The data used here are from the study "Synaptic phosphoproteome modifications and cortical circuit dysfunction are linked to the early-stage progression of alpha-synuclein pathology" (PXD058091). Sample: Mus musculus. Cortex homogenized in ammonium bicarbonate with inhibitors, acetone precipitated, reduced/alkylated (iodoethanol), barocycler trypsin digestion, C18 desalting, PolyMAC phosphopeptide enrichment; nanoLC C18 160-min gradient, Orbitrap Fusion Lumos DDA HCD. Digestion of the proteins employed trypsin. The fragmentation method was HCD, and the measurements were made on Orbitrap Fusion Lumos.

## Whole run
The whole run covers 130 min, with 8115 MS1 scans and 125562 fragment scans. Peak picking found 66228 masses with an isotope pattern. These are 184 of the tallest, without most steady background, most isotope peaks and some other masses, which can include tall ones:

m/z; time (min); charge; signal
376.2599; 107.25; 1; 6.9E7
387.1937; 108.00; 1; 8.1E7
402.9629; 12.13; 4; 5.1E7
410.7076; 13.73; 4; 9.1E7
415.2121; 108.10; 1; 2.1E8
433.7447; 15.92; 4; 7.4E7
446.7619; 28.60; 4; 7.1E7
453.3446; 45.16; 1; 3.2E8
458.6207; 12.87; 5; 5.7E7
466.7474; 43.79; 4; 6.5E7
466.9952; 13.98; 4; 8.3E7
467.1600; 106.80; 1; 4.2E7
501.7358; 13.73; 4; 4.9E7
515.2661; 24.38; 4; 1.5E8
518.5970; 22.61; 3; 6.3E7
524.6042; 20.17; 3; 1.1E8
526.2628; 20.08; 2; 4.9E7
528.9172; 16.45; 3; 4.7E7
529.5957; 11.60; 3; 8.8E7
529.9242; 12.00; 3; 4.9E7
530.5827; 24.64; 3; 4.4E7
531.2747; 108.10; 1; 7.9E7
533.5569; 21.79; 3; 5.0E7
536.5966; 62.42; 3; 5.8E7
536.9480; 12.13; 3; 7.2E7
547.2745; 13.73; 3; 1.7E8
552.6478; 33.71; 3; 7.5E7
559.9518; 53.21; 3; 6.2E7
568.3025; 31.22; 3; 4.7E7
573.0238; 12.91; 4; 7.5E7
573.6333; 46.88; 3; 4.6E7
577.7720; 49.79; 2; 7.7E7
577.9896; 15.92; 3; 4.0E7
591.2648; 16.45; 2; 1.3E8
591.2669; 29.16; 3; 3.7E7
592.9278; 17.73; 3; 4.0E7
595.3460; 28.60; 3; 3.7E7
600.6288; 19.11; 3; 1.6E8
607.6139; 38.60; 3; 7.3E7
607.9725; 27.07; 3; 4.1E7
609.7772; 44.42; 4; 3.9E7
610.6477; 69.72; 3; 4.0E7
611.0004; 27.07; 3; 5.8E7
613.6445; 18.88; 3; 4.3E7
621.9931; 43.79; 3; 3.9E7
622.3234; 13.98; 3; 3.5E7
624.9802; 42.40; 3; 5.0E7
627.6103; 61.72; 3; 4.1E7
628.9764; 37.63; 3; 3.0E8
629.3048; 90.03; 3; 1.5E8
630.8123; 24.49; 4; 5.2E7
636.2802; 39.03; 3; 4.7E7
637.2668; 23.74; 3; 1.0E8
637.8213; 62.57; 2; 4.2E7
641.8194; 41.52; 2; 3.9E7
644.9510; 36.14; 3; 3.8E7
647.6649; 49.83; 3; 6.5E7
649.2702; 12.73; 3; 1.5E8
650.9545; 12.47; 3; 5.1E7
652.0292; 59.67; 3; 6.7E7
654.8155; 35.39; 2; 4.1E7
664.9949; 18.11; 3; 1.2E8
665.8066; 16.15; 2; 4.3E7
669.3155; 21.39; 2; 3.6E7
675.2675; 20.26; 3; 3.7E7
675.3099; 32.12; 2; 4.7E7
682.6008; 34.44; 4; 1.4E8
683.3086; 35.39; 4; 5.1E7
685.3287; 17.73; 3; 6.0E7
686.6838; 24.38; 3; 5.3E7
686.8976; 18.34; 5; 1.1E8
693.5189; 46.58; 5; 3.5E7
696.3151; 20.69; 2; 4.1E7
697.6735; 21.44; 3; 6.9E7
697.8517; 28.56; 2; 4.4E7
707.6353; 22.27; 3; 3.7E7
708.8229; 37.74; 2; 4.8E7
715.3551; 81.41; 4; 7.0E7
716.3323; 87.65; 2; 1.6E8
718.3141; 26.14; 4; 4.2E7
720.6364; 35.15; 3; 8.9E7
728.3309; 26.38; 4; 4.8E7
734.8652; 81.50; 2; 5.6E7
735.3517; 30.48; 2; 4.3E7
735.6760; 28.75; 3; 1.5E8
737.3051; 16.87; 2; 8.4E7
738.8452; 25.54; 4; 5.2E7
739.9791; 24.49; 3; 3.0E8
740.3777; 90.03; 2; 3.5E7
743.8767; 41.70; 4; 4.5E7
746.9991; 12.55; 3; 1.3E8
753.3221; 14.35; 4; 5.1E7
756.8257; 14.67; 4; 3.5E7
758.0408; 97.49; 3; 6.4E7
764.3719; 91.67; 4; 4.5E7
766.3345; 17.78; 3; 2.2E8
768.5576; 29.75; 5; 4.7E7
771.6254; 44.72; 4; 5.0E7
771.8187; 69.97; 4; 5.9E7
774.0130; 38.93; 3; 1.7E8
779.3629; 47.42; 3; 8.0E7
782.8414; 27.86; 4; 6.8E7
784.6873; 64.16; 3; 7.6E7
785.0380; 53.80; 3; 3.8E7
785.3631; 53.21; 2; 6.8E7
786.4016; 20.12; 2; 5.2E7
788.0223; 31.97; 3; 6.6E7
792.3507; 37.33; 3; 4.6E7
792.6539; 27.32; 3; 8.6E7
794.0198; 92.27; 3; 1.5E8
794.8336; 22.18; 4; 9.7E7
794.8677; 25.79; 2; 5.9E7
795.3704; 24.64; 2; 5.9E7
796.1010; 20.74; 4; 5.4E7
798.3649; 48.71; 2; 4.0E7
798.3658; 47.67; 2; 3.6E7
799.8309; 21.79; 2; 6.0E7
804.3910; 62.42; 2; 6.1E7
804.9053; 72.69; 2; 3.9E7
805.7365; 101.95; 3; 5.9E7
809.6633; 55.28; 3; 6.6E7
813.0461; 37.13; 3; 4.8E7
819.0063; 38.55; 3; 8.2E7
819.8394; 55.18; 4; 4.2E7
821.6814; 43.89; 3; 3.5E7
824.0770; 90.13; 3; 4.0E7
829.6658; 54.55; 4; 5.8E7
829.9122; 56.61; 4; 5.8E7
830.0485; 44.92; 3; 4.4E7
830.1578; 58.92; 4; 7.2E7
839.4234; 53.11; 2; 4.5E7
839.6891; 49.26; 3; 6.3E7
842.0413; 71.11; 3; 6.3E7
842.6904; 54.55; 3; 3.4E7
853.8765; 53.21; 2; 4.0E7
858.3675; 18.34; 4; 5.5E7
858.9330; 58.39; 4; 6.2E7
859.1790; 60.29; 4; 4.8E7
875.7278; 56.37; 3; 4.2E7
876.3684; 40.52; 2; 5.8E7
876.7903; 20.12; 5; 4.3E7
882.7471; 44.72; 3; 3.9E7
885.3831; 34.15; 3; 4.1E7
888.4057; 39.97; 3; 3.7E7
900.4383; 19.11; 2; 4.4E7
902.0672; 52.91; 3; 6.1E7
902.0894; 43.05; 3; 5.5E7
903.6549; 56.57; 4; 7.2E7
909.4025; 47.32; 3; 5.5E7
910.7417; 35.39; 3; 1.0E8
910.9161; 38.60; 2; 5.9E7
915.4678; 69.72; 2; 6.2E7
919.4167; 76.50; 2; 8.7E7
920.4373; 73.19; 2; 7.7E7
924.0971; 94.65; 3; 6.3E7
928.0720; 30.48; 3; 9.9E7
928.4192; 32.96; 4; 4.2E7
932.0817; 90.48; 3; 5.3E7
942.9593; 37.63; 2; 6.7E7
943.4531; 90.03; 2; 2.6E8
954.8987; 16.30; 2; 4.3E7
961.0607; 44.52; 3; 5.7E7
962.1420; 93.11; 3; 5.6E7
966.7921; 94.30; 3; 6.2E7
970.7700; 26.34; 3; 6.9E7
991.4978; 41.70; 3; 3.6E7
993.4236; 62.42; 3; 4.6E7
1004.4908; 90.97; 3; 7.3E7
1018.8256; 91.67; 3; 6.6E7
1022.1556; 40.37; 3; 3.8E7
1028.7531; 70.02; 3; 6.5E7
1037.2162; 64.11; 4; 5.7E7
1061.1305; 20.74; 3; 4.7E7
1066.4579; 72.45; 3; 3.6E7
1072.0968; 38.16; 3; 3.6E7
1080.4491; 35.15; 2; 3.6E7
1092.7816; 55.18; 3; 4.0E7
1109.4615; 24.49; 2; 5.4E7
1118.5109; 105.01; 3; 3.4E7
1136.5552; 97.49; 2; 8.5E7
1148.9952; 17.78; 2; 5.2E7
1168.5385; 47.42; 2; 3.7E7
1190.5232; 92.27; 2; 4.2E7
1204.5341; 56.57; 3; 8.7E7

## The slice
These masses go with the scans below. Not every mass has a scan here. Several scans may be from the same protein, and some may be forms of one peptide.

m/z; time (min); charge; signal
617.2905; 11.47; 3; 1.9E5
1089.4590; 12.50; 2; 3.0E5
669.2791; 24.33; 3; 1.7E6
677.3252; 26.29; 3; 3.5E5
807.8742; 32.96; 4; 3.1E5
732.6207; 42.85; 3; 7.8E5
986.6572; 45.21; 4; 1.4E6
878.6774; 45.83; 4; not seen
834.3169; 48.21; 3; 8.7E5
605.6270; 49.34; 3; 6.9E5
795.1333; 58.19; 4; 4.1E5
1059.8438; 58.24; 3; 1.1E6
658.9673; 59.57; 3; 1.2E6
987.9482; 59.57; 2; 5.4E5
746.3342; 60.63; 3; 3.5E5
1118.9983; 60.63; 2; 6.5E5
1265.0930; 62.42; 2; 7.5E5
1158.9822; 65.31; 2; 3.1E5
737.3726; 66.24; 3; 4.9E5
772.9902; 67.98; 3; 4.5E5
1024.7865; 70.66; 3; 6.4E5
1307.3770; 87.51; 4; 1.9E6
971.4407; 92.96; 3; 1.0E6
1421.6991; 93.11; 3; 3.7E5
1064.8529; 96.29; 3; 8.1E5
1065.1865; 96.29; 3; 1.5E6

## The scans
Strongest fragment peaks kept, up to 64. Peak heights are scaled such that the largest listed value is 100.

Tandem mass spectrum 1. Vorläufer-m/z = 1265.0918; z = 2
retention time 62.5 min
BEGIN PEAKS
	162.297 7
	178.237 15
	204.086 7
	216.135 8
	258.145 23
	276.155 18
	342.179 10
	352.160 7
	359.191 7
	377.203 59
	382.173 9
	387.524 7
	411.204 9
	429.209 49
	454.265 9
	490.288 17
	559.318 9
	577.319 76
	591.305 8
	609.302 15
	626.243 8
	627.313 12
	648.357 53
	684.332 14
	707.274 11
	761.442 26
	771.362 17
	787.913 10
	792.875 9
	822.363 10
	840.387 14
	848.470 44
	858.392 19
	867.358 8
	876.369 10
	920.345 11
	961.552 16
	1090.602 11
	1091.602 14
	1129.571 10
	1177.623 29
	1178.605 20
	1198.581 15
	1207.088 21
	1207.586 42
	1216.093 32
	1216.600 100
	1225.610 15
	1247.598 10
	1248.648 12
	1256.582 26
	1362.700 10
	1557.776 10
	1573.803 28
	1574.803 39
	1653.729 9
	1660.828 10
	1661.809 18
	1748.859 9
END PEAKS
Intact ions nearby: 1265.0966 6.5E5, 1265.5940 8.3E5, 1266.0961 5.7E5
Sequences that fit:
* SSKGS[+79.9663]PTGSSPNNASELSLASLTEK (confidence 0.70)
* SS[+79.9663]KGSPTGSSPNNASELSLASLTEK (confidence 0.20)
* S[+79.9663]SKGSPTGSSPNNASELSLASLTEK (confidence 0.05)
Positional isomers that this scan does not fully resolve.
Ion assignments, assuming the first: 216.14 internal SK, 258.15 y2-H2O, 276.16 y2, 342.18 b4-H2O, 359.19 y3-H2O, 377.20 y3, 429.21 b5-H3PO4, 490.29 y4, 559.32 y5-H2O, 577.32 y5, 627.31 b7-H3PO4, 648.36 y6, 684.33 b8-H3PO4, 707.27 b7-H2O, 761.44 y7, 771.36 b9-H3PO4, 848.47 y8, 858.39 b10-H3PO4, 876.37 b18-NH3++, 961.55 y9, 1090.60 y10, 1091.60 y10 isotope, 1177.62 y11, 1216.09 precursor-H3PO4++, 1248.65 y12, 1256.58 precursor-NH3++, 1362.70 y13, 1573.80 y15, 1574.80 y15 isotope, 1660.83 y16

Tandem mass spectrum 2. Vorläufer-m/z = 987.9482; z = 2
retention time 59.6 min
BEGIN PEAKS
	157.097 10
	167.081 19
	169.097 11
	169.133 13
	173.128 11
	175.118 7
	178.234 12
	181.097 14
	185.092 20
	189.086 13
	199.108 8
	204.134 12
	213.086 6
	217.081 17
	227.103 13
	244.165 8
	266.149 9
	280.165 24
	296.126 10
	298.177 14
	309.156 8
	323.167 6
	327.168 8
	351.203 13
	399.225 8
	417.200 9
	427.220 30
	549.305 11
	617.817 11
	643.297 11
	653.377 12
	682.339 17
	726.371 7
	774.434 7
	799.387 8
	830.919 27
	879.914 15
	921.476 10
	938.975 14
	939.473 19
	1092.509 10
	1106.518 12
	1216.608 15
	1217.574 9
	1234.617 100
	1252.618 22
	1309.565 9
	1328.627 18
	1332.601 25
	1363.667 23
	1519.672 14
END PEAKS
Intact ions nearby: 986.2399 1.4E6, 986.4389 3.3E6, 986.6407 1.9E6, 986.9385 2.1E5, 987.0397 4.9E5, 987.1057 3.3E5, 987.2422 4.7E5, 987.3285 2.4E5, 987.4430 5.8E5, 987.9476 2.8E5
Sequences that fit:
* SEPSLEPESFRS[+79.9663]PTFGK (confidence 0.95)
Ion assignments: 157.10 internal PS-CO, 167.08 internal PS-H2O, 181.10 internal PT-H2O, 185.09 internal PS, 189.09 a2, 199.11 internal PT, 204.13 y2, 217.08 b2, 227.10 internal EP, 280.17 internal PSL-H2O, 296.13 b3-H2O, 298.18 internal PSL, 351.20 y3, 427.22 internal EPSL, 549.31 y5, 617.82 y11-H3PO4++, 643.30 b6, 682.34 y12-H3PO4++, 774.43 y7-H3PO4, 830.92 y15-H3PO4++, 879.91 y15++, 1106.52 y9, 1234.62 y11-H3PO4, 1328.63 b12-H3PO4, 1332.60 y11, 1363.67 y12-H3PO4

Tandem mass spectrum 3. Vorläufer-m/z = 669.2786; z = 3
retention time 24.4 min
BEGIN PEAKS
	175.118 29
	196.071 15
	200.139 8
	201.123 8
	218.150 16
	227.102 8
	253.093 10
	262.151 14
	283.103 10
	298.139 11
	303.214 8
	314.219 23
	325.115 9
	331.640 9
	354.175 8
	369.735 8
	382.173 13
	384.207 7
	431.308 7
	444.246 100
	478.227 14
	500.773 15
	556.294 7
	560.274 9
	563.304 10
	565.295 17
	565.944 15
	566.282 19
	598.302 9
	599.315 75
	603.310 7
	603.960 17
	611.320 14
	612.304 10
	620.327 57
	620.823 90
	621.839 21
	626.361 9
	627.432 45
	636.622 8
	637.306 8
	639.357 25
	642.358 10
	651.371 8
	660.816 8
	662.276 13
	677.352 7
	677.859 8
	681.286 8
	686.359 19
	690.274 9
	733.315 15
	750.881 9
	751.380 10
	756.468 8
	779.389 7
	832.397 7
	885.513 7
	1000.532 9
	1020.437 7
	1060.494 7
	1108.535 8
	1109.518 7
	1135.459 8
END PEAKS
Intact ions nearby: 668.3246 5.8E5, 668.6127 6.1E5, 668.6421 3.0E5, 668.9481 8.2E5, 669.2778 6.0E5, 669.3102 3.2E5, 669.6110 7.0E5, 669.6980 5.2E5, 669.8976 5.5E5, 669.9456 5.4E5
Sequences that fit:
* GGS[+79.9663]S[+79.9663]GEELEDEEPVKKR (confidence 0.99)
Ion assignments: 175.12 y1, 303.21 y2, 314.22 y5++, 369.74 y6-H2O++, 431.31 y3, 500.77 y8++, 556.29 y9-H2O++, 565.30 y9++, 621.84 y10++, 627.43 y5, 636.62 precursor-H3PO4+++, 677.35 y11-H2O++, 677.86 y11-H2O++ isotope, 686.36 y11++, 750.88 y12++, 751.38 y12++ isotope, 756.47 y6, 779.39 y13++, 885.51 y7, 1000.53 y8

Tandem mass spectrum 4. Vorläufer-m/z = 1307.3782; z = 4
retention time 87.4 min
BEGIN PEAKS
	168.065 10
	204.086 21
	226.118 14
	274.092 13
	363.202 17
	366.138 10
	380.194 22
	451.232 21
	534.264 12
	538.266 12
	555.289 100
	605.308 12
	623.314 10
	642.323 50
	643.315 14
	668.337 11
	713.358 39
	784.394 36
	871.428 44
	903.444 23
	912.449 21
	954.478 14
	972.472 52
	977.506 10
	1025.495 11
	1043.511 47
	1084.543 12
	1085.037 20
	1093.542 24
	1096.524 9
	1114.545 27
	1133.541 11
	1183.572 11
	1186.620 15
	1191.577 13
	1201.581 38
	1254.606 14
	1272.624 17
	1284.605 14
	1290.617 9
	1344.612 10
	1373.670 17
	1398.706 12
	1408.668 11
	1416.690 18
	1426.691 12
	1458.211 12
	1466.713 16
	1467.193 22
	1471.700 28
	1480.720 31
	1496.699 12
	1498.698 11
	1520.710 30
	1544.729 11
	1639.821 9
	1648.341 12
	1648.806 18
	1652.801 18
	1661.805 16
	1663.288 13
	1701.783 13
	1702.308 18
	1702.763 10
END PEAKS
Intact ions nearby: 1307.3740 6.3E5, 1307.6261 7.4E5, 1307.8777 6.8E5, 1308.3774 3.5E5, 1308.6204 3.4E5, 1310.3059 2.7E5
Sequences that fit: none found

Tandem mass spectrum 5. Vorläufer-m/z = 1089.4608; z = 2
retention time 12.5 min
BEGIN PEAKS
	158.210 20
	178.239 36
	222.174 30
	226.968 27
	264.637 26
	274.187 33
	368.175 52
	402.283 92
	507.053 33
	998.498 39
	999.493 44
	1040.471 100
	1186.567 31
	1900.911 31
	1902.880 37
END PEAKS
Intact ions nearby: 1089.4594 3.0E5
Sequences that fit:
* VMHTQC[+57.0215]HSTPDS[+79.9663]AEDVRK (confidence 0.55)
Ion assignments: 368.18 b3, 402.28 y3, 998.50 y9-H3PO4, 999.49 y9-H3PO4 isotope, 1040.47 precursor-H3PO4++, 1186.57 y11-H3PO4

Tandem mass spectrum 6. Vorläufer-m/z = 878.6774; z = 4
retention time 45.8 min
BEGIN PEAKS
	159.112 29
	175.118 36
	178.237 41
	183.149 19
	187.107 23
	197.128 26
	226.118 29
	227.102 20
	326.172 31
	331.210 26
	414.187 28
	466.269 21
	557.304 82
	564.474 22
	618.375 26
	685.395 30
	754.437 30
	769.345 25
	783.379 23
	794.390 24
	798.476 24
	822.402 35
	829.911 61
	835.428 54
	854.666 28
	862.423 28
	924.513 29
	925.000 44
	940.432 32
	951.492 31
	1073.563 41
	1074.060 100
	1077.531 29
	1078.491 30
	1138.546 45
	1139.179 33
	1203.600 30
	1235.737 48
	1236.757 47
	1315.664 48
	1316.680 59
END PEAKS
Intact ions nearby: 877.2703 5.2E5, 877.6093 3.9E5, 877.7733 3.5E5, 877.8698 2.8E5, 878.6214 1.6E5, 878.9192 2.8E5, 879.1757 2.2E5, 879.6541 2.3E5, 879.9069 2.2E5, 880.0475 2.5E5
Sequences that fit:
* VSNAESNT[+79.9663]PKEEPSNPEDRDPQVLLKPEGVR (confidence 0.55)
* VSNAES[+79.9663]NTPKEEPSNPEDRDPQVLLKPEGVR (confidence 0.30)
Positional isomers that this scan does not fully resolve.
Ion assignments, assuming the first: 159.11 a2, 175.12 y1, 187.11 b2, 331.21 y3, 557.30 y5, 618.38 y11++, 685.40 y6, 798.48 y7, 924.51 y16++, 1073.56 y19++, 1074.06 y19++ isotope, 1235.74 y11

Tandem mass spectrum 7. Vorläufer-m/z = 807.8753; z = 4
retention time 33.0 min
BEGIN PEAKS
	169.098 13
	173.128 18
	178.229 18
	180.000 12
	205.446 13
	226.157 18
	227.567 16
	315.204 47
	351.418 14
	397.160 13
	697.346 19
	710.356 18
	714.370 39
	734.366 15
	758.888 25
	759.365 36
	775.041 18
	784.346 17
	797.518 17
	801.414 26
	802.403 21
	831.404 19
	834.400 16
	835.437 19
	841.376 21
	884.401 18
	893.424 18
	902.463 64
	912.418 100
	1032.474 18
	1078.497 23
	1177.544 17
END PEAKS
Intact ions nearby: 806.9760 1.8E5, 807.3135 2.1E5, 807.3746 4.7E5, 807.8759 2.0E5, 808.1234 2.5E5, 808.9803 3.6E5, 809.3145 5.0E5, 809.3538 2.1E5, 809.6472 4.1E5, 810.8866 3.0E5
Sequences that fit:
* KPGNNEGSGAPS[+79.9663]PLSKSS[+79.9663]PATTVTSPNSTPAK via the M+2 peak (confidence 0.35)
* KPGNNEGSGAPS[+79.9663]PLSKS[+79.9663]SPATTVTSPNSTPAK via the M+2 peak (confidence 0.10)
* KPGNNEGSGAPS[+79.9663]PLS[+79.9663]KSSPATTVTSPNSTPAK via the M+2 peak (confidence 0.05)
* KPGNNEGSGAPSPLS[+79.9663]KSS[+79.9663]PATTVTSPNSTPAK via the M+2 peak (confidence 0.05)
Positional isomers that this scan does not fully resolve.
Ion assignments, assuming the first: 169.10 internal AP, 226.16 b2, 315.20 y3, 697.35 y7-NH3, 714.37 y7, 784.35 b8, 801.41 y8, 841.38 b9, 902.46 y9, 912.42 b10, 1078.50 b12-H3PO4

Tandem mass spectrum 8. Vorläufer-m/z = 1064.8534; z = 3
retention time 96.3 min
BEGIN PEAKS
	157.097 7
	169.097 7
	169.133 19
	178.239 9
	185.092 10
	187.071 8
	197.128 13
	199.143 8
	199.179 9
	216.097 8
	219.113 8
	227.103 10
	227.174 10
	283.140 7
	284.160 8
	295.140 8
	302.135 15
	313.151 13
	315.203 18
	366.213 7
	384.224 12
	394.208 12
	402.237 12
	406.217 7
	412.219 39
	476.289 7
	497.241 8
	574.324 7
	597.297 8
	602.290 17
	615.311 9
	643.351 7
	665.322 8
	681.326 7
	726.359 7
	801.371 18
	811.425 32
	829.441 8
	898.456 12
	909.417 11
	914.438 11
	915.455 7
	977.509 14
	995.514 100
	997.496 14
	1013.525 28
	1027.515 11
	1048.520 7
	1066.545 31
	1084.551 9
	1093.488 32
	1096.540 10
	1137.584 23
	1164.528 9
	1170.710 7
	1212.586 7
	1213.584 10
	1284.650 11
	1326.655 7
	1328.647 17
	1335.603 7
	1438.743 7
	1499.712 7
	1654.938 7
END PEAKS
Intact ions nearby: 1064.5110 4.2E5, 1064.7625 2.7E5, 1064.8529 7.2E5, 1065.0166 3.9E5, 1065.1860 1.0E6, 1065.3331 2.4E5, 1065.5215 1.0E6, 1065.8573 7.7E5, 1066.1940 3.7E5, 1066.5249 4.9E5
Sequences that fit:
* GASPVPESSLTADLLSVDAFAAPSPAS[+79.9663]TASPAK (confidence 0.85)
* GASPVPESSLTADLLSVDAFAAPS[+79.9663]PASTASPAK (confidence 0.05)
Positional isomers that this scan does not fully resolve.
Ion assignments, assuming the first: 157.10 internal SP-CO, 169.10 internal AP, 169.13 internal PV-CO, 185.09 internal SP, 187.07 internal AD, 197.13 internal PV, 199.18 internal LL-CO, 216.10 b3, 219.11 internal AF, 227.10 internal PE, 227.17 internal LL, 284.16 internal SPV, 295.14 b4-H2O, 302.14 internal SVD, 313.15 b4, 315.20 y3, 384.22 y4-H2O, 394.21 b5-H2O, 402.24 y4, 406.22 y9-H3PO4++, 412.22 b5, 574.32 y6, 643.35 y7-H3PO4, 811.43 y9-H3PO4, 898.46 y10-H3PO4, 909.42 y9, 995.51 y11-H3PO4, 1048.52 y21++, 1066.55 y12-H3PO4, 1093.49 y11, 1137.58 y13-H3PO4, 1164.53 y12, 1212.59 b13, 1213.58 b13 isotope, 1284.65 y14-H3PO4, 1438.74 b15

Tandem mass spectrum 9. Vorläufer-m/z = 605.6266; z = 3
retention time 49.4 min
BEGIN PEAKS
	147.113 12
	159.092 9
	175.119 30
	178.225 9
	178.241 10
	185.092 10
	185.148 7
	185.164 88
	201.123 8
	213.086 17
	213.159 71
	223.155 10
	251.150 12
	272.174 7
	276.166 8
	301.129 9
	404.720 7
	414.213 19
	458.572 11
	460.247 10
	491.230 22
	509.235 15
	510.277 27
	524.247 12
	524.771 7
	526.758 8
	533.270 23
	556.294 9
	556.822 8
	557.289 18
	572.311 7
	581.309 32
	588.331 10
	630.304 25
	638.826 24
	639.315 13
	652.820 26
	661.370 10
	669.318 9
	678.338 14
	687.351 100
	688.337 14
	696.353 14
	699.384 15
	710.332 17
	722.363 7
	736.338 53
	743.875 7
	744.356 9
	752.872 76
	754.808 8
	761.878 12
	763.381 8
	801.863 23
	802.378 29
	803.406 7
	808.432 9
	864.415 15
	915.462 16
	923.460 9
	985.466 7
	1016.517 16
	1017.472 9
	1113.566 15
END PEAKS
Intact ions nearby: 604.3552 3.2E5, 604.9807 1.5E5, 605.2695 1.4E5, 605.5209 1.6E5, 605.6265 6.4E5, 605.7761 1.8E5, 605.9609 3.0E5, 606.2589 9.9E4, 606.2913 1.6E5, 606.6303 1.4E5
Sequences that fit:
* IVMPDLEPSRS[+79.9663]PTHR (confidence 0.85)
* IVMPDLEPS[+79.9663]RSPTHR (confidence 0.15)
Positional isomers that this scan does not fully resolve.
Ion assignments, assuming the first: 175.12 y1, 185.09 internal PS, 185.16 a2, 213.09 internal PD, 213.16 b2, 460.25 y8-H3PO4++, 491.23 y12+++, 509.24 y8++, 510.28 y4, 524.77 y9-H3PO4++, 581.31 y10-H3PO4++, 630.30 y10++, 638.83 y11-H3PO4++, 687.35 y12-H3PO4++, 736.34 y12++, 752.87 y13-H3PO4++, 801.86 y13++, 1017.47 y8

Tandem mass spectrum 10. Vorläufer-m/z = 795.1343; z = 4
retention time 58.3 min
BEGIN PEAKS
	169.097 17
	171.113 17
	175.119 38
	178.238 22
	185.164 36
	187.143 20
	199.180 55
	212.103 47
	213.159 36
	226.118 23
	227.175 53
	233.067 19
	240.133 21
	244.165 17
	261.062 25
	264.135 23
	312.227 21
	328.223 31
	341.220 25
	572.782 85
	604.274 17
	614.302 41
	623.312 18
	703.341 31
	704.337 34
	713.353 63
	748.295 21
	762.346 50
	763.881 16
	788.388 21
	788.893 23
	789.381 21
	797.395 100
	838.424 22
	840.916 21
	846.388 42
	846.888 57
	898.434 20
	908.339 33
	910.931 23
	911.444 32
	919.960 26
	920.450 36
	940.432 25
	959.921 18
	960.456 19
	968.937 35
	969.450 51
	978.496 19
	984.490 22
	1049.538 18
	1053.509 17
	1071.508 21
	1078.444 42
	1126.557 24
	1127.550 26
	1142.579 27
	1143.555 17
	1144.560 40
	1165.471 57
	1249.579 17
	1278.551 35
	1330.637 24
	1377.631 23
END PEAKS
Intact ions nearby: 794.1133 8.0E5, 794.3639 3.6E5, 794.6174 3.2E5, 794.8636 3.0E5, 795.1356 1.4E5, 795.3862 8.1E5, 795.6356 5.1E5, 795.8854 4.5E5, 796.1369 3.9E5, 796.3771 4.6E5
Sequences that fit:
* LLTPNPGYGTQVGTSPAPTT[+79.9663]PTEEEDLRR (confidence 0.85)
* LLTPNPGYGTQVGTSPAPT[+79.9663]TPTEEEDLRR (confidence 0.05)
Positional isomers that this scan does not fully resolve.
Ion assignments, assuming the first: 169.10 internal PA, 175.12 y1, 199.18 a2, 212.10 internal PN, 227.18 b2, 328.22 b3, 572.78 y9++, 604.27 internal PGYGTQ, 614.30 y10-H3PO4++, 713.35 y12-H3PO4++, 762.35 y12++, 797.40 y14-H3PO4++, 840.92 y15-H3PO4++, 846.39 y14++, 846.89 y14++ isotope, 919.96 y17-H3PO4++, 940.43 y16++, 959.92 y17-H2O++, 968.94 y17++, 1126.56 y9-H2O, 1127.55 y9-H2O isotope, 1142.58 b11, 1144.56 y9

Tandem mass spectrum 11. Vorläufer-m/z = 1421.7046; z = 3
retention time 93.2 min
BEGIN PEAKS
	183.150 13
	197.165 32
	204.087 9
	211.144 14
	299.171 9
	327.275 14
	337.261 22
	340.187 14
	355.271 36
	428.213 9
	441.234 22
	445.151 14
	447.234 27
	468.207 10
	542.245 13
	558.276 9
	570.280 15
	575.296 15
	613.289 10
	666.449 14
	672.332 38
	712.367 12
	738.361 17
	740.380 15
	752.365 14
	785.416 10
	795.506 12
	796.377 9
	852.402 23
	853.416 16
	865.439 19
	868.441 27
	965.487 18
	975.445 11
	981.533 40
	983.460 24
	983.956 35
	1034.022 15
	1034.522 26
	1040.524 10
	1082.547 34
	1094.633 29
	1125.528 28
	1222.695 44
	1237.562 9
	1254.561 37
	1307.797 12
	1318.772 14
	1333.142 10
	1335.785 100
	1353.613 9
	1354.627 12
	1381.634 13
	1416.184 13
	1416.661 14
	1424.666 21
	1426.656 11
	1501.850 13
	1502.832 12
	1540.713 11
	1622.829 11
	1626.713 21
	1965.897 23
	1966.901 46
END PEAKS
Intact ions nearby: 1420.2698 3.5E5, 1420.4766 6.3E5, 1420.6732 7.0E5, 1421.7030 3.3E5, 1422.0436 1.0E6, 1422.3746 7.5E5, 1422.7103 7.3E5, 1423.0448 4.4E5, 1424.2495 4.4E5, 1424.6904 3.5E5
Sequences that fit:
* KIIPTLEEGLQLPS[+79.9663]PTATSQLPLESDAVEC[+57.0215]LNYQHYK (confidence 0.75)
* KIIPTLEEGLQLPSPTATS[+79.9663]QLPLESDAVEC[+57.0215]LNYQHYK (confidence 0.10)
* KIIPTLEEGLQLPSPTAT[+79.9663]SQLPLESDAVEC[+57.0215]LNYQHYK (confidence 0.05)
* KIIPTLEEGLQLPSPT[+79.9663]ATSQLPLESDAVEC[+57.0215]LNYQHYK (confidence 0.05)
Positional isomers that this scan does not fully resolve.
Ion assignments, assuming the first: 183.15 internal IP-CO, 211.14 internal IP, 299.17 internal GLQ, 327.28 a3, 337.26 b3-H2O, 340.19 internal PLE, 355.27 b3, 428.21 internal EGLQ, 441.23 internal PTLE, 447.23 y3, 542.25 internal PLESD, 558.28 y4-NH3, 570.28 internal PTLEE, 575.30 y4, 666.45 b6, 738.36 y5, 795.51 b7, 852.40 y6, 965.49 y7, 983.46 y16++, 983.96 y16++ isotope, 1094.63 b10, 1125.53 y8, 1222.70 b11, 1254.56 y9, 1307.80 a12, 1318.77 b12-NH3, 1335.79 b12, 1353.61 y10, 1354.63 y10 isotope, 1424.67 y11, 1501.85 b14-H3PO4, 1626.71 y13, 1965.90 y16, 1966.90 y16 isotope

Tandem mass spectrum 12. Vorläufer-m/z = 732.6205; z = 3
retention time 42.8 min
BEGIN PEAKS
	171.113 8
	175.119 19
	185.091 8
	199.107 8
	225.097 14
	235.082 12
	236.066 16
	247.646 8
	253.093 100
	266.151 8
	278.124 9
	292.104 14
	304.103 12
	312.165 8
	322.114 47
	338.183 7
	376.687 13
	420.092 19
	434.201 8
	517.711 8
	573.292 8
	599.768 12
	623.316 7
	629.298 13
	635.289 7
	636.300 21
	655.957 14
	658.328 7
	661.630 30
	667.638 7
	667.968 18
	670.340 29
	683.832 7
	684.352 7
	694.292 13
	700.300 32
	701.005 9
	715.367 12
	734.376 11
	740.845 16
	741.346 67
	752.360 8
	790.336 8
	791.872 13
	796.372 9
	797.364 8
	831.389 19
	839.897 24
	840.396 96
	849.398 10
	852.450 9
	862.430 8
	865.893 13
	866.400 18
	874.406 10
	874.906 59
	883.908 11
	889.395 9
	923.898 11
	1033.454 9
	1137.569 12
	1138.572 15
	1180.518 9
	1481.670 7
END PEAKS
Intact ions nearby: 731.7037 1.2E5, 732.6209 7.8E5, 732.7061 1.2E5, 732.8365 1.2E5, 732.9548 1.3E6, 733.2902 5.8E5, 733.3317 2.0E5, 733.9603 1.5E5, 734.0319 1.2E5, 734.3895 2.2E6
Sequences that fit:
* DHS[+79.9663]PTPSVFNS[+79.9663]DEERYR (confidence 0.45)
* DHS[+79.9663]PTPS[+79.9663]VFNSDEERYR (confidence 0.45)
* DHS[+79.9663]PT[+79.9663]PSVFNSDEERYR (confidence 0.05)
Positional isomers that this scan does not fully resolve.
Ion assignments, assuming the first: 175.12 y1, 225.10 a2, 235.08 b2-H2O, 247.65 y3++, 253.09 b2, 312.17 y4++, 322.11 b3-H3PO4, 338.18 y2, 376.69 y5++, 420.09 b3, 434.20 y6++, 623.32 y4, 740.85 y12-H3PO4++, 752.36 y5, 839.90 y14-H3PO4++, 849.40 y6-H2O

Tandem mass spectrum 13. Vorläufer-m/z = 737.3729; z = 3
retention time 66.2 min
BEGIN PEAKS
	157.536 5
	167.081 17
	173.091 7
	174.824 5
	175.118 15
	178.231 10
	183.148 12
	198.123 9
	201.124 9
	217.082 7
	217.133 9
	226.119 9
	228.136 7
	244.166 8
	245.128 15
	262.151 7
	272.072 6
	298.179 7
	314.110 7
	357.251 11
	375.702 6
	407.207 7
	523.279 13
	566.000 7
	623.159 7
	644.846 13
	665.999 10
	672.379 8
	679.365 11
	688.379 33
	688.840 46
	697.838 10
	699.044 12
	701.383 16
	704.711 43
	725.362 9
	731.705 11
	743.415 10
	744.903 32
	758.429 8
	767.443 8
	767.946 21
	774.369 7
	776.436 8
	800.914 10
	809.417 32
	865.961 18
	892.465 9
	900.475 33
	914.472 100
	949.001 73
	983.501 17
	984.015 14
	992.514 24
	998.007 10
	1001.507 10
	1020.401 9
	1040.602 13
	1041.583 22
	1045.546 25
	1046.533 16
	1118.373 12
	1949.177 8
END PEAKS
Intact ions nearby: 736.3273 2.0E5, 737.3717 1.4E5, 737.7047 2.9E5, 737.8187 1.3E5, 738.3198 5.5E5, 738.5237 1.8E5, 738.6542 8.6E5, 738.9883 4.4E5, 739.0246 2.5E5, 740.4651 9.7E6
Sequences that fit:
* KSPS[+79.9663]LESLSRPPSLGFGNTR (confidence 0.98)
Ion assignments: 175.12 y1, 198.12 b2-H2O, 298.18 internal PSL, 523.28 y10++, 644.85 y12++, 701.38 y13++, 704.71 precursor-H3PO4+++, 731.71 precursor-NH3+++, 744.90 y14++, 800.91 y15-NH3++, 809.42 y15++, 865.96 y16++, 900.48 y17-H3PO4++, 949.00 y18-H3PO4++, 992.51 y19-H3PO4++, 998.01 y18++, 1045.55 y10

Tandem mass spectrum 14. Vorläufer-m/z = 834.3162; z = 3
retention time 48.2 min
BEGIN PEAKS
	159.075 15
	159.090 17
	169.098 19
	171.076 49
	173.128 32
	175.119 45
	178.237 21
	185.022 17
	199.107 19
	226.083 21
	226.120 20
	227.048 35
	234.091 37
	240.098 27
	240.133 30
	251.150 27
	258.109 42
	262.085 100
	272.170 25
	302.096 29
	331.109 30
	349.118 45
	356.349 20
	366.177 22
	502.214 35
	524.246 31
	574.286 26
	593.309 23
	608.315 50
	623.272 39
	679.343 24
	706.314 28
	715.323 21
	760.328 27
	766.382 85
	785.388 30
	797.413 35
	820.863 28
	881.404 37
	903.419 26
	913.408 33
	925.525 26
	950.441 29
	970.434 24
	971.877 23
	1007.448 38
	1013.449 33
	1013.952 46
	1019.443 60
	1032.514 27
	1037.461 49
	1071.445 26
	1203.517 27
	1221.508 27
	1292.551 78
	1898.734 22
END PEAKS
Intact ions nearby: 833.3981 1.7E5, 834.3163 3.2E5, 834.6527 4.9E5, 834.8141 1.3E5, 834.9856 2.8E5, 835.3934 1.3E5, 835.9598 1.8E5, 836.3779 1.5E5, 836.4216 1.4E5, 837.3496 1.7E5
Sequences that fit:
* TC[+57.0215]SLGEDIHAS[+79.9663]DSS[+79.9663]DSAFQSAR (confidence 0.80)
* TC[+57.0215]SLGEDIHAS[+79.9663]DS[+79.9663]SDSAFQSAR (confidence 0.10)
Positional isomers that this scan does not fully resolve.
Ion assignments, assuming the first: 175.12 y1, 234.09 a2, 262.09 b2, 302.10 internal GED, 331.11 b3-H2O, 349.12 b3, 366.18 internal DIH, 608.32 y5, 679.34 y6, 766.38 y7, 881.40 y8, 950.44 y9-H3PO4, 971.88 b18-H3PO4++, 1013.45 b9, 1037.46 y10-H3PO4, 1071.45 y20-H3PO4++

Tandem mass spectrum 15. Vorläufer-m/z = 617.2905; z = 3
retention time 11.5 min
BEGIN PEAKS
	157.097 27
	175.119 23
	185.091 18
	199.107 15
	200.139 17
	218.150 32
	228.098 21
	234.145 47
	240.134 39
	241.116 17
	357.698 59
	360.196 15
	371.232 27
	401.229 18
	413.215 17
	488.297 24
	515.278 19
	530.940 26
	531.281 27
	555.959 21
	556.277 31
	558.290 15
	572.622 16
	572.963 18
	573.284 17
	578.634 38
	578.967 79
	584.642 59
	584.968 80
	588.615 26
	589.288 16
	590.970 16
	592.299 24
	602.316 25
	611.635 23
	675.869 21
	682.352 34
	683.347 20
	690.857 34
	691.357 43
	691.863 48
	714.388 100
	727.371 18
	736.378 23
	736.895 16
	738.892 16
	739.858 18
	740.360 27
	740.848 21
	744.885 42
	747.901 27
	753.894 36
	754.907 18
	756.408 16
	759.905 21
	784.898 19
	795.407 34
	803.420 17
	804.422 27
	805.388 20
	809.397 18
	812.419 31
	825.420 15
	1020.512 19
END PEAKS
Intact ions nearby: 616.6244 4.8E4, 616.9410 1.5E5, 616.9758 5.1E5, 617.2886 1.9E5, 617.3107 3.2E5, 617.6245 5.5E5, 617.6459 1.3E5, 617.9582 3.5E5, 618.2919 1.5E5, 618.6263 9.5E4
Sequences that fit:
* GSTSS[+79.9663]TRLHEPEKNAR (confidence 0.50)
* GSTS[+79.9663]STRLHEPEKNAR (confidence 0.35)
Positional isomers that this scan does not fully resolve.
Ion assignments, assuming the first: 175.12 y1, 228.10 b3-H2O, 357.70 y6++, 360.20 y3, 413.22 y7-H2O++, 488.30 y4, 584.64 precursor-H3PO4+++, 675.87 y11++, 714.39 y6, 753.89 y13-H3PO4++, 804.42 y14-H3PO4++, 825.42 y7-H2O

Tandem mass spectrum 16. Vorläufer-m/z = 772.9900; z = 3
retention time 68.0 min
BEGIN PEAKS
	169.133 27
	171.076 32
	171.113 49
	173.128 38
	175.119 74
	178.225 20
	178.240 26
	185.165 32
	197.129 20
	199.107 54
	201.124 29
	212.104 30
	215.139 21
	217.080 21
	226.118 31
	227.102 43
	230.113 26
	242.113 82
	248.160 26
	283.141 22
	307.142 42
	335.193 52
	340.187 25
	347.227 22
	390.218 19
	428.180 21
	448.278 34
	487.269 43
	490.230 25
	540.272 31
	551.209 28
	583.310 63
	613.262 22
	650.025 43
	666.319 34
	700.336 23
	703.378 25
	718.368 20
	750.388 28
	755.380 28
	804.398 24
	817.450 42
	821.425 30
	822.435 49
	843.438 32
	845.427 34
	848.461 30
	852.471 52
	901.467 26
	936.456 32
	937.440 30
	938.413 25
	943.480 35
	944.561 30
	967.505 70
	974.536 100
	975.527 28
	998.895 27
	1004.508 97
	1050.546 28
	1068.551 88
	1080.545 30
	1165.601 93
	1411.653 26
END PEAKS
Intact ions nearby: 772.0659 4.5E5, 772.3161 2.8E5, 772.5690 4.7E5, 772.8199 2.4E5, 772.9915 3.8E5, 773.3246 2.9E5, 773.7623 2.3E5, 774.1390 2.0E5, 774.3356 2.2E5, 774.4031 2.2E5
Sequences that fit:
* AASADS[+79.9663]TT[+79.9663]EGTPTDGFTVLSTK (confidence 0.15)
* AASADS[+79.9663]TTEGT[+79.9663]PTDGFTVLSTK (confidence 0.15)
* AASADS[+79.9663]T[+79.9663]TEGTPTDGFTVLSTK (confidence 0.15)
* AASADSTT[+79.9663]EGT[+79.9663]PTDGFTVLSTK (confidence 0.10)
Positional isomers that this scan does not fully resolve.
Ion assignments, assuming the first: 212.10 b3-H2O, 230.11 b3, 248.16 y2, 283.14 b4-H2O, 335.19 y3, 448.28 y4, 583.31 y11++, 852.47 y8, 967.51 y9, 1050.55 y10-H2O, 1068.55 y10, 1165.60 y11

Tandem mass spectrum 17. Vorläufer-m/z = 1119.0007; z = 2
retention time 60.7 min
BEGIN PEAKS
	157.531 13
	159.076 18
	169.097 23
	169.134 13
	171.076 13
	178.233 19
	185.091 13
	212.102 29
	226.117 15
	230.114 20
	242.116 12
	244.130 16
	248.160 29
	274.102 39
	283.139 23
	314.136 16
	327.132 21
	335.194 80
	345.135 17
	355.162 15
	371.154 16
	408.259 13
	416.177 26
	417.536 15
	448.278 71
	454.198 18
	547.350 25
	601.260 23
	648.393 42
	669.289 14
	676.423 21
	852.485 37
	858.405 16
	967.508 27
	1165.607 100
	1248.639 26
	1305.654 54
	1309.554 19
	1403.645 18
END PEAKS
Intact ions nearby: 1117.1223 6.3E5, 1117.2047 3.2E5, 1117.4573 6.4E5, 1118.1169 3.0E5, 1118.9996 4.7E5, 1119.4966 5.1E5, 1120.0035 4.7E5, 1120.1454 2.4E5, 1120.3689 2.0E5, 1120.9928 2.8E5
Sequences that fit:
* AASADSTTEGT[+79.9663]PTDGFTVLSTK (confidence 0.99)
Ion assignments: 159.08 internal AS, 212.10 b3-H2O, 230.11 b3, 248.16 y2, 274.10 internal SAD, 283.14 b4-H2O, 314.14 internal PTD, 335.19 y3, 371.15 internal PTDG, 416.18 b5, 448.28 y4, 547.35 y5, 648.39 y6, 852.49 y8, 967.51 y9, 1165.61 y11, 1248.64 y12-H3PO4, 1305.65 y13-H3PO4, 1403.65 y13

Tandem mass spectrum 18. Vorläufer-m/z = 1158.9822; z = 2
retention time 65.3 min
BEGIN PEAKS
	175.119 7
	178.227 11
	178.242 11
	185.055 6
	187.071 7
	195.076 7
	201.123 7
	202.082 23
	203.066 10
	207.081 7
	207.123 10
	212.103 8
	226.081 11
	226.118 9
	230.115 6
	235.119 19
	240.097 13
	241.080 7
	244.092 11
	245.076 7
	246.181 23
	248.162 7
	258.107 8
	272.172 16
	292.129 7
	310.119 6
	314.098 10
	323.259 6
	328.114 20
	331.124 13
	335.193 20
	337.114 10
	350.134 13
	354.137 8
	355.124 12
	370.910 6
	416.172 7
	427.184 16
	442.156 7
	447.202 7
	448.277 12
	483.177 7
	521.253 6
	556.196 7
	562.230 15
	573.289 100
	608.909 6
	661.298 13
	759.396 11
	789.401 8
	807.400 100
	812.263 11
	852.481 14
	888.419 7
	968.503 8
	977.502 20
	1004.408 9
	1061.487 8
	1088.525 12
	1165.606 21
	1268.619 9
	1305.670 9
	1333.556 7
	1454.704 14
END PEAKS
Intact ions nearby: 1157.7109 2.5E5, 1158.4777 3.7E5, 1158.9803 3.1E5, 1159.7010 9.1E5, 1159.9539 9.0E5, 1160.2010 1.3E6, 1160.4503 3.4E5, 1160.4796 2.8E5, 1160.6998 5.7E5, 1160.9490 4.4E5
Sequences that fit:
* AASADS[+79.9663]TTEGT[+79.9663]PTDGFTVLSTK (confidence 0.30)
* AASADSTT[+79.9663]EGT[+79.9663]PTDGFTVLSTK (confidence 0.25)
* AASADST[+79.9663]TEGT[+79.9663]PTDGFTVLSTK (confidence 0.25)
Positional isomers that this scan does not fully resolve.
Ion assignments, assuming the first: 212.10 b3-H2O, 230.12 b3, 248.16 y2, 335.19 y3, 416.17 b5, 448.28 y4, 852.48 y8, 1165.61 y11, 1305.67 y13-H3PO4

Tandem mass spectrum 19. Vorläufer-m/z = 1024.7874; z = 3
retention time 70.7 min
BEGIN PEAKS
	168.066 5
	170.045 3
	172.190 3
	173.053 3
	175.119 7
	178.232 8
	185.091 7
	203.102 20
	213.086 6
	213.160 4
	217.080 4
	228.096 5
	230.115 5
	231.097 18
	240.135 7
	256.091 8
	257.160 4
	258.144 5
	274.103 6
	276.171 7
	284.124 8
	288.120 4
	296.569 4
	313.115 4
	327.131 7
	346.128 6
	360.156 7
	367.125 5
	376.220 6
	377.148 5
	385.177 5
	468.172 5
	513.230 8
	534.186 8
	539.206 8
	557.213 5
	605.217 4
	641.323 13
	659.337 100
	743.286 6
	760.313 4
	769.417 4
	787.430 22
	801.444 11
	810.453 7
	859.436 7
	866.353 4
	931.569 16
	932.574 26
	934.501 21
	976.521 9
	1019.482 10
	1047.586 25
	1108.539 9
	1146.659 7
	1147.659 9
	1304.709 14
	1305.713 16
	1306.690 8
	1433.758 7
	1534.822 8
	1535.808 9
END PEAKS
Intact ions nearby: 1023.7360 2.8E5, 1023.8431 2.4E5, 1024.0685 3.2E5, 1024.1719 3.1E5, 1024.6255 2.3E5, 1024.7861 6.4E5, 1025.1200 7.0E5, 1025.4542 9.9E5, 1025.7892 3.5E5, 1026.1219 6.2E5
Sequences that fit:
* TEDGTANAGS[+79.9663]DYEFTEGTVIFKPGETQK (confidence 0.65)
* TEDGTANAGSDY[+79.9663]EFTEGTVIFKPGETQK (confidence 0.20)
Positional isomers that this scan does not fully resolve.
Ion assignments, assuming the first: 203.10 a2, 213.09 b2-H2O, 213.16 internal VI, 230.12 internal TQ, 231.10 b2, 257.16 y2-H2O, 258.14 y2-NH3, 274.10 internal DGT, 276.17 internal FK, 284.12 internal PGE, 288.12 internal TEG, 346.13 b3, 376.22 y3, 513.23 internal PGETQ, 557.21 b6-H2O, 641.32 y6-H2O, 659.34 y6, 743.29 b8-NH3, 760.31 b8, 769.42 y7-H2O, 787.43 y7, 934.50 y8, 1047.59 y9, 1146.66 y10, 1147.66 y10 isotope, 1304.71 y12, 1305.71 y12 isotope, 1433.76 y13, 1534.82 y14

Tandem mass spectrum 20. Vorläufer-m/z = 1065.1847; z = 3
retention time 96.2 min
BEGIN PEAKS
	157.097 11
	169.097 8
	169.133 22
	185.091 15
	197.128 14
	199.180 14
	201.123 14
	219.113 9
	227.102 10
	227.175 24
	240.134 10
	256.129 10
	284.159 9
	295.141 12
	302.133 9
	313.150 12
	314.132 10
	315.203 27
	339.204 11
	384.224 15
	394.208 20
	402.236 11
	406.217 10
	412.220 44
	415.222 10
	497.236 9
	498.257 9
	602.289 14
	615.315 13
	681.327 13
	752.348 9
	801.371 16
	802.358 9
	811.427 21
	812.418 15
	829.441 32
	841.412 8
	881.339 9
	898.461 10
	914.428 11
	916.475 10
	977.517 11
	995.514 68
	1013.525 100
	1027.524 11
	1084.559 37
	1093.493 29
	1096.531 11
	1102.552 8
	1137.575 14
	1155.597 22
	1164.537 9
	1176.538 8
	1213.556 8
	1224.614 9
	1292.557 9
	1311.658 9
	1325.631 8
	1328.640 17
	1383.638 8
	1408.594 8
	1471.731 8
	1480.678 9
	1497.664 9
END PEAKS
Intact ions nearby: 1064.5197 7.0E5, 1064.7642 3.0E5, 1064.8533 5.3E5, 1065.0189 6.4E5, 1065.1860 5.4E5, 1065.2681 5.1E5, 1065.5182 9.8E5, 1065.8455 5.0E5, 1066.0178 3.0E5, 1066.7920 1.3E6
Sequences that fit:
* GASPVPESS[+79.9663]LTADLLSVDAFAAPSPASTASPAK via the M+1 peak (confidence 0.35)
* GASPVPES[+79.9663]SLTADLLSVDAFAAPSPASTASPAK via the M+1 peak (confidence 0.30)
* GASPVPESSLT[+79.9663]ADLLSVDAFAAPSPASTASPAK via the M+1 peak (confidence 0.15)
* GASPVPESSLTADLLS[+79.9663]VDAFAAPSPASTASPAK via the M+1 peak (confidence 0.05)
Positional isomers that this scan does not fully resolve.
Ion assignments, assuming the first: 157.10 internal SP-CO, 169.10 internal AP, 169.13 internal PV-CO, 185.09 internal SP, 197.13 internal PV, 199.18 internal LL-CO, 201.12 y2-NH3, 219.11 internal AF, 227.10 internal PE, 227.18 internal LL, 240.13 internal AAP, 256.13 internal ASP, 284.16 internal SPV, 295.14 b4-H2O, 302.13 internal SVD, 313.15 b4, 314.13 internal PES, 315.20 y3, 384.22 y4-H2O, 394.21 b5-H2O, 402.24 y4, 406.22 y9-H2O++, 412.22 b5, 415.22 y9++, 498.26 y11-H2O++, 811.43 y9-H2O, 812.42 y9-NH3, 829.44 y9, 898.46 y10-H2O, 916.48 y10, 995.51 y11-H2O, 1013.53 y11, 1084.56 y12, 1137.58 y13-H2O, 1155.60 y13, 1292.56 b13, 1471.73 y16-NH3

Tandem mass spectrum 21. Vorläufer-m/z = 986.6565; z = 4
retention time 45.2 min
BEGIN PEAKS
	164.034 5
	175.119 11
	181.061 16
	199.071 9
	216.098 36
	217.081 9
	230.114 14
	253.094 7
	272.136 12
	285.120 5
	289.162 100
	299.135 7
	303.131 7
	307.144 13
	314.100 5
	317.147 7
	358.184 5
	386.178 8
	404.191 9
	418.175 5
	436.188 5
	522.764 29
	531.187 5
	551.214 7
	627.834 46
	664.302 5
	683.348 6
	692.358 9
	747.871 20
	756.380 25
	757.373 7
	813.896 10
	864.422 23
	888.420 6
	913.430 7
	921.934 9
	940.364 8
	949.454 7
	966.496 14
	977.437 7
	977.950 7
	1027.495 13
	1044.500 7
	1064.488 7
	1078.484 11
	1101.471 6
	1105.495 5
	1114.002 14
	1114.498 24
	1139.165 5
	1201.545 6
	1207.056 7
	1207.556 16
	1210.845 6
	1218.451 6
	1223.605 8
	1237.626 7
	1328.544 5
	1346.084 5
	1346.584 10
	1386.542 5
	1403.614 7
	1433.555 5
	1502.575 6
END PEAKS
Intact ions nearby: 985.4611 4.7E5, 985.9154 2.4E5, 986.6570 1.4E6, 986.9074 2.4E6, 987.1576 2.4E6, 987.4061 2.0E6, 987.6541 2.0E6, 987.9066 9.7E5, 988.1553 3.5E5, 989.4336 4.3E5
Sequences that fit:
* SQSELDDQHDYDSVASDEDTDQEPLPS[+79.9663]AGATRN[+0.9840]NR (confidence 0.65)
Ion assignments: 175.12 y1, 199.07 b2-NH3, 216.10 b2, 230.11 internal GAT, 272.14 y2-NH3, 285.12 b3-H2O, 289.16 y2, 303.13 b3, 358.18 y6-NH3++, 386.18 y3-H2O, 404.19 y3, 531.19 internal HDYD, 683.35 y13-H3PO4++, 977.44 y18-H3PO4++, 1078.48 y20-H3PO4++, 1114.00 y21-H3PO4++, 1114.50 y21-H3PO4++ isotope, 1207.06 y23-H3PO4++, 1207.56 y23-H3PO4++ isotope, 1346.08 y25-H3PO4++, 1346.58 y25-H3PO4++ isotope, 1386.54 y25-NH3++, 1403.61 y26-H3PO4++, 1433.56 b12, 1502.58 b13-H2O

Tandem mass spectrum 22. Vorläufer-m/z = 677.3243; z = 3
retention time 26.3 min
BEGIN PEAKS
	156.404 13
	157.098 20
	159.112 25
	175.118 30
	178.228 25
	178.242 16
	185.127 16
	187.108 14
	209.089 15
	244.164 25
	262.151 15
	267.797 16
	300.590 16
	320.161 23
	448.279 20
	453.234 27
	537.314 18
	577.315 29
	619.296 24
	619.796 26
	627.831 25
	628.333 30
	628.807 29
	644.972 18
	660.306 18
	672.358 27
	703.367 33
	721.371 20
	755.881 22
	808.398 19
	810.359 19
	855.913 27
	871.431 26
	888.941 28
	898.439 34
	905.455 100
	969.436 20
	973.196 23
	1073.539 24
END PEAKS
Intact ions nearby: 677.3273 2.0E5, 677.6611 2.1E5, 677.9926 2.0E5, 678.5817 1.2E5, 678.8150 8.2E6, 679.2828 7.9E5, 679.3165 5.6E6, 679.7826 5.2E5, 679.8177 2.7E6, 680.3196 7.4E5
Sequences that fit:
* GVYVNRTS[+79.9663]PAPSDSATTVK (confidence 0.80)
* GVYVNRT[+79.9663]SPAPSDSATTVK (confidence 0.10)
Positional isomers that this scan does not fully resolve.
Ion assignments, assuming the first: 157.10 b2, 320.16 b3, 448.28 y4, 453.23 y9++, 672.36 b6-NH3, 703.37 y7-H2O, 721.37 y7, 808.40 y8, 855.91 y16++, 905.46 y9, 1073.54 y11

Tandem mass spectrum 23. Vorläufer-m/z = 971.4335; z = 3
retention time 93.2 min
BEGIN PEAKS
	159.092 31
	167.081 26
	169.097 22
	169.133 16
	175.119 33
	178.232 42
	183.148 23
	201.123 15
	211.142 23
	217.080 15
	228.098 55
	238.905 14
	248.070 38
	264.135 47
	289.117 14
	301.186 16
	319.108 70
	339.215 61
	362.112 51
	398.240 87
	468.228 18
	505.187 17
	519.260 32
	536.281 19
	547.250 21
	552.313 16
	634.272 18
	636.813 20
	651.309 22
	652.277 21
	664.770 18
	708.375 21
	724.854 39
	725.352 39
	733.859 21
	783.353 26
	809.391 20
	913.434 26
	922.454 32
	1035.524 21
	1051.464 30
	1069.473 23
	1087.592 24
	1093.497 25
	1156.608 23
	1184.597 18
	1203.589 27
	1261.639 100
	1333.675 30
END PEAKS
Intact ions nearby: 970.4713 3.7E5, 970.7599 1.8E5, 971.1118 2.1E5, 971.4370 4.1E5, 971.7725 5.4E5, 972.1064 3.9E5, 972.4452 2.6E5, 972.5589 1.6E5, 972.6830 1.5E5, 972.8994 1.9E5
Sequences that fit:
* SC[+57.0215]AWPTSNFSPLPPS[+79.9663]PPIMISS[+79.9663]PPGK (confidence 0.50)
* SC[+57.0215]AWPTSNFSPLPPS[+79.9663]PPIMIS[+79.9663]SPPGK (confidence 0.30)
Positional isomers that this scan does not fully resolve.
Ion assignments, assuming the first: 159.09 imm. W, 248.07 b2, 301.19 y3, 319.11 b3, 362.11 internal PPS[+79.9663], 398.24 y4, 505.19 b4, 547.25 internal PTSNF, 636.81 y12-H3PO4++, 652.28 y6, 733.86 y14-H3PO4++, 1203.59 y11

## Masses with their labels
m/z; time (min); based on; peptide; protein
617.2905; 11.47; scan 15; GSTSS[+79.9663]TRLHEPEKNAR (site uncertain); Sirpa
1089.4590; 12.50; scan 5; VMHTQC[+57.0215]HSTPDS[+79.9663]AEDVRK (uncertain); Ahsg, if the peptide is right
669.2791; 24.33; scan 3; GGS[+79.9663]S[+79.9663]GEELEDEEPVKKR; Hdgfl2
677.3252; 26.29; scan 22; GVYVNRTS[+79.9663]PAPSDSATTVK (site uncertain); Specc1
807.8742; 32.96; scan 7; KPGNNEGSGAPS[+79.9663]PLSKSS[+79.9663]PATTVTSPNSTPAK via the M+2 peak (only a guess); Snap91, if the peptide is right
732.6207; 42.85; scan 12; DHS[+79.9663]PTPSVFNS[+79.9663]DEERYR (site uncertain); Fip1l1
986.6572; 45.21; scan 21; SQSELDDQHDYDSVASDEDTDQEPLPS[+79.9663]AGATRN[+0.9840]NR (uncertain); Git1, if the peptide is right
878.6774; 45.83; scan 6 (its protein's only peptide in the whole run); VSNAESNT[+79.9663]PKEEPSNPEDRDPQVLLKPEGVR (site uncertain); Frs2 (rests on one peptide)
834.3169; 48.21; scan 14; TC[+57.0215]SLGEDIHAS[+79.9663]DSS[+79.9663]DSAFQSAR (site uncertain); Prickle1
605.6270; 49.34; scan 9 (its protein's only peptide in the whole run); IVMPDLEPSRS[+79.9663]PTHR (site uncertain); Nktr (rests on one peptide)
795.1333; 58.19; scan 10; LLTPNPGYGTQVGTSPAPTT[+79.9663]PTEEEDLRR (site uncertain); Mcoln1
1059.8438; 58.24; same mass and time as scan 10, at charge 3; LLTPNPGYGTQVGTSPAPTT[+79.9663]PTEEEDLRR (site uncertain); Mcoln1
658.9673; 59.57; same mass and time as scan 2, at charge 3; SEPSLEPESFRS[+79.9663]PTFGK; Zdhhc5
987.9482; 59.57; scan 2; SEPSLEPESFRS[+79.9663]PTFGK; Zdhhc5
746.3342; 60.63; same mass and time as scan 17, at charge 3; AASADSTTEGT[+79.9663]PTDGFTVLSTK; Macroh2a1
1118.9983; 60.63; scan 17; AASADSTTEGT[+79.9663]PTDGFTVLSTK; Macroh2a1
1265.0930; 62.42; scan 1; SSKGS[+79.9663]PTGSSPNNASELSLASLTEK (site uncertain); Specc1
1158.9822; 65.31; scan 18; AASADS[+79.9663]TTEGT[+79.9663]PTDGFTVLSTK (only a guess); Macroh2a1, if the peptide is right
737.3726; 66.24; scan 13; KSPS[+79.9663]LESLSRPPSLGFGNTR; Specc1
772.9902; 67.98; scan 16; AASADS[+79.9663]TT[+79.9663]EGTPTDGFTVLSTK (only a guess); Macroh2a1, if the peptide is right
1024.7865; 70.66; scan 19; TEDGTANAGS[+79.9663]DYEFTEGTVIFKPGETQK (site uncertain); Sodium/calcium exchanger 1 (Q9ET74)
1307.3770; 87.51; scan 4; no label; -
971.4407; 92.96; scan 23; SC[+57.0215]AWPTSNFSPLPPS[+79.9663]PPIMISS[+79.9663]PPGK (only a guess); Enah, if the peptide is right
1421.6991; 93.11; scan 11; KIIPTLEEGLQLPS[+79.9663]PTATSQLPLESDAVEC[+57.0215]LNYQHYK (site uncertain); Hnrnpk
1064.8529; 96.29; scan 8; GASPVPESSLTADLLSVDAFAAPSPAS[+79.9663]TASPAK (site uncertain); Snap91
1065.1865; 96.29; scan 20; GASPVPESS[+79.9663]LTADLLSVDAFAAPSPASTASPAK via the M+1 peak (site uncertain); Snap91

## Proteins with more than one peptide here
- Scans 1, 13 and 22: 3 peptides of Cytospin-B (Specc1, Q5SXY1). These scans cover residues 351-375, 803-821 and 911-930 of its 1067 residues.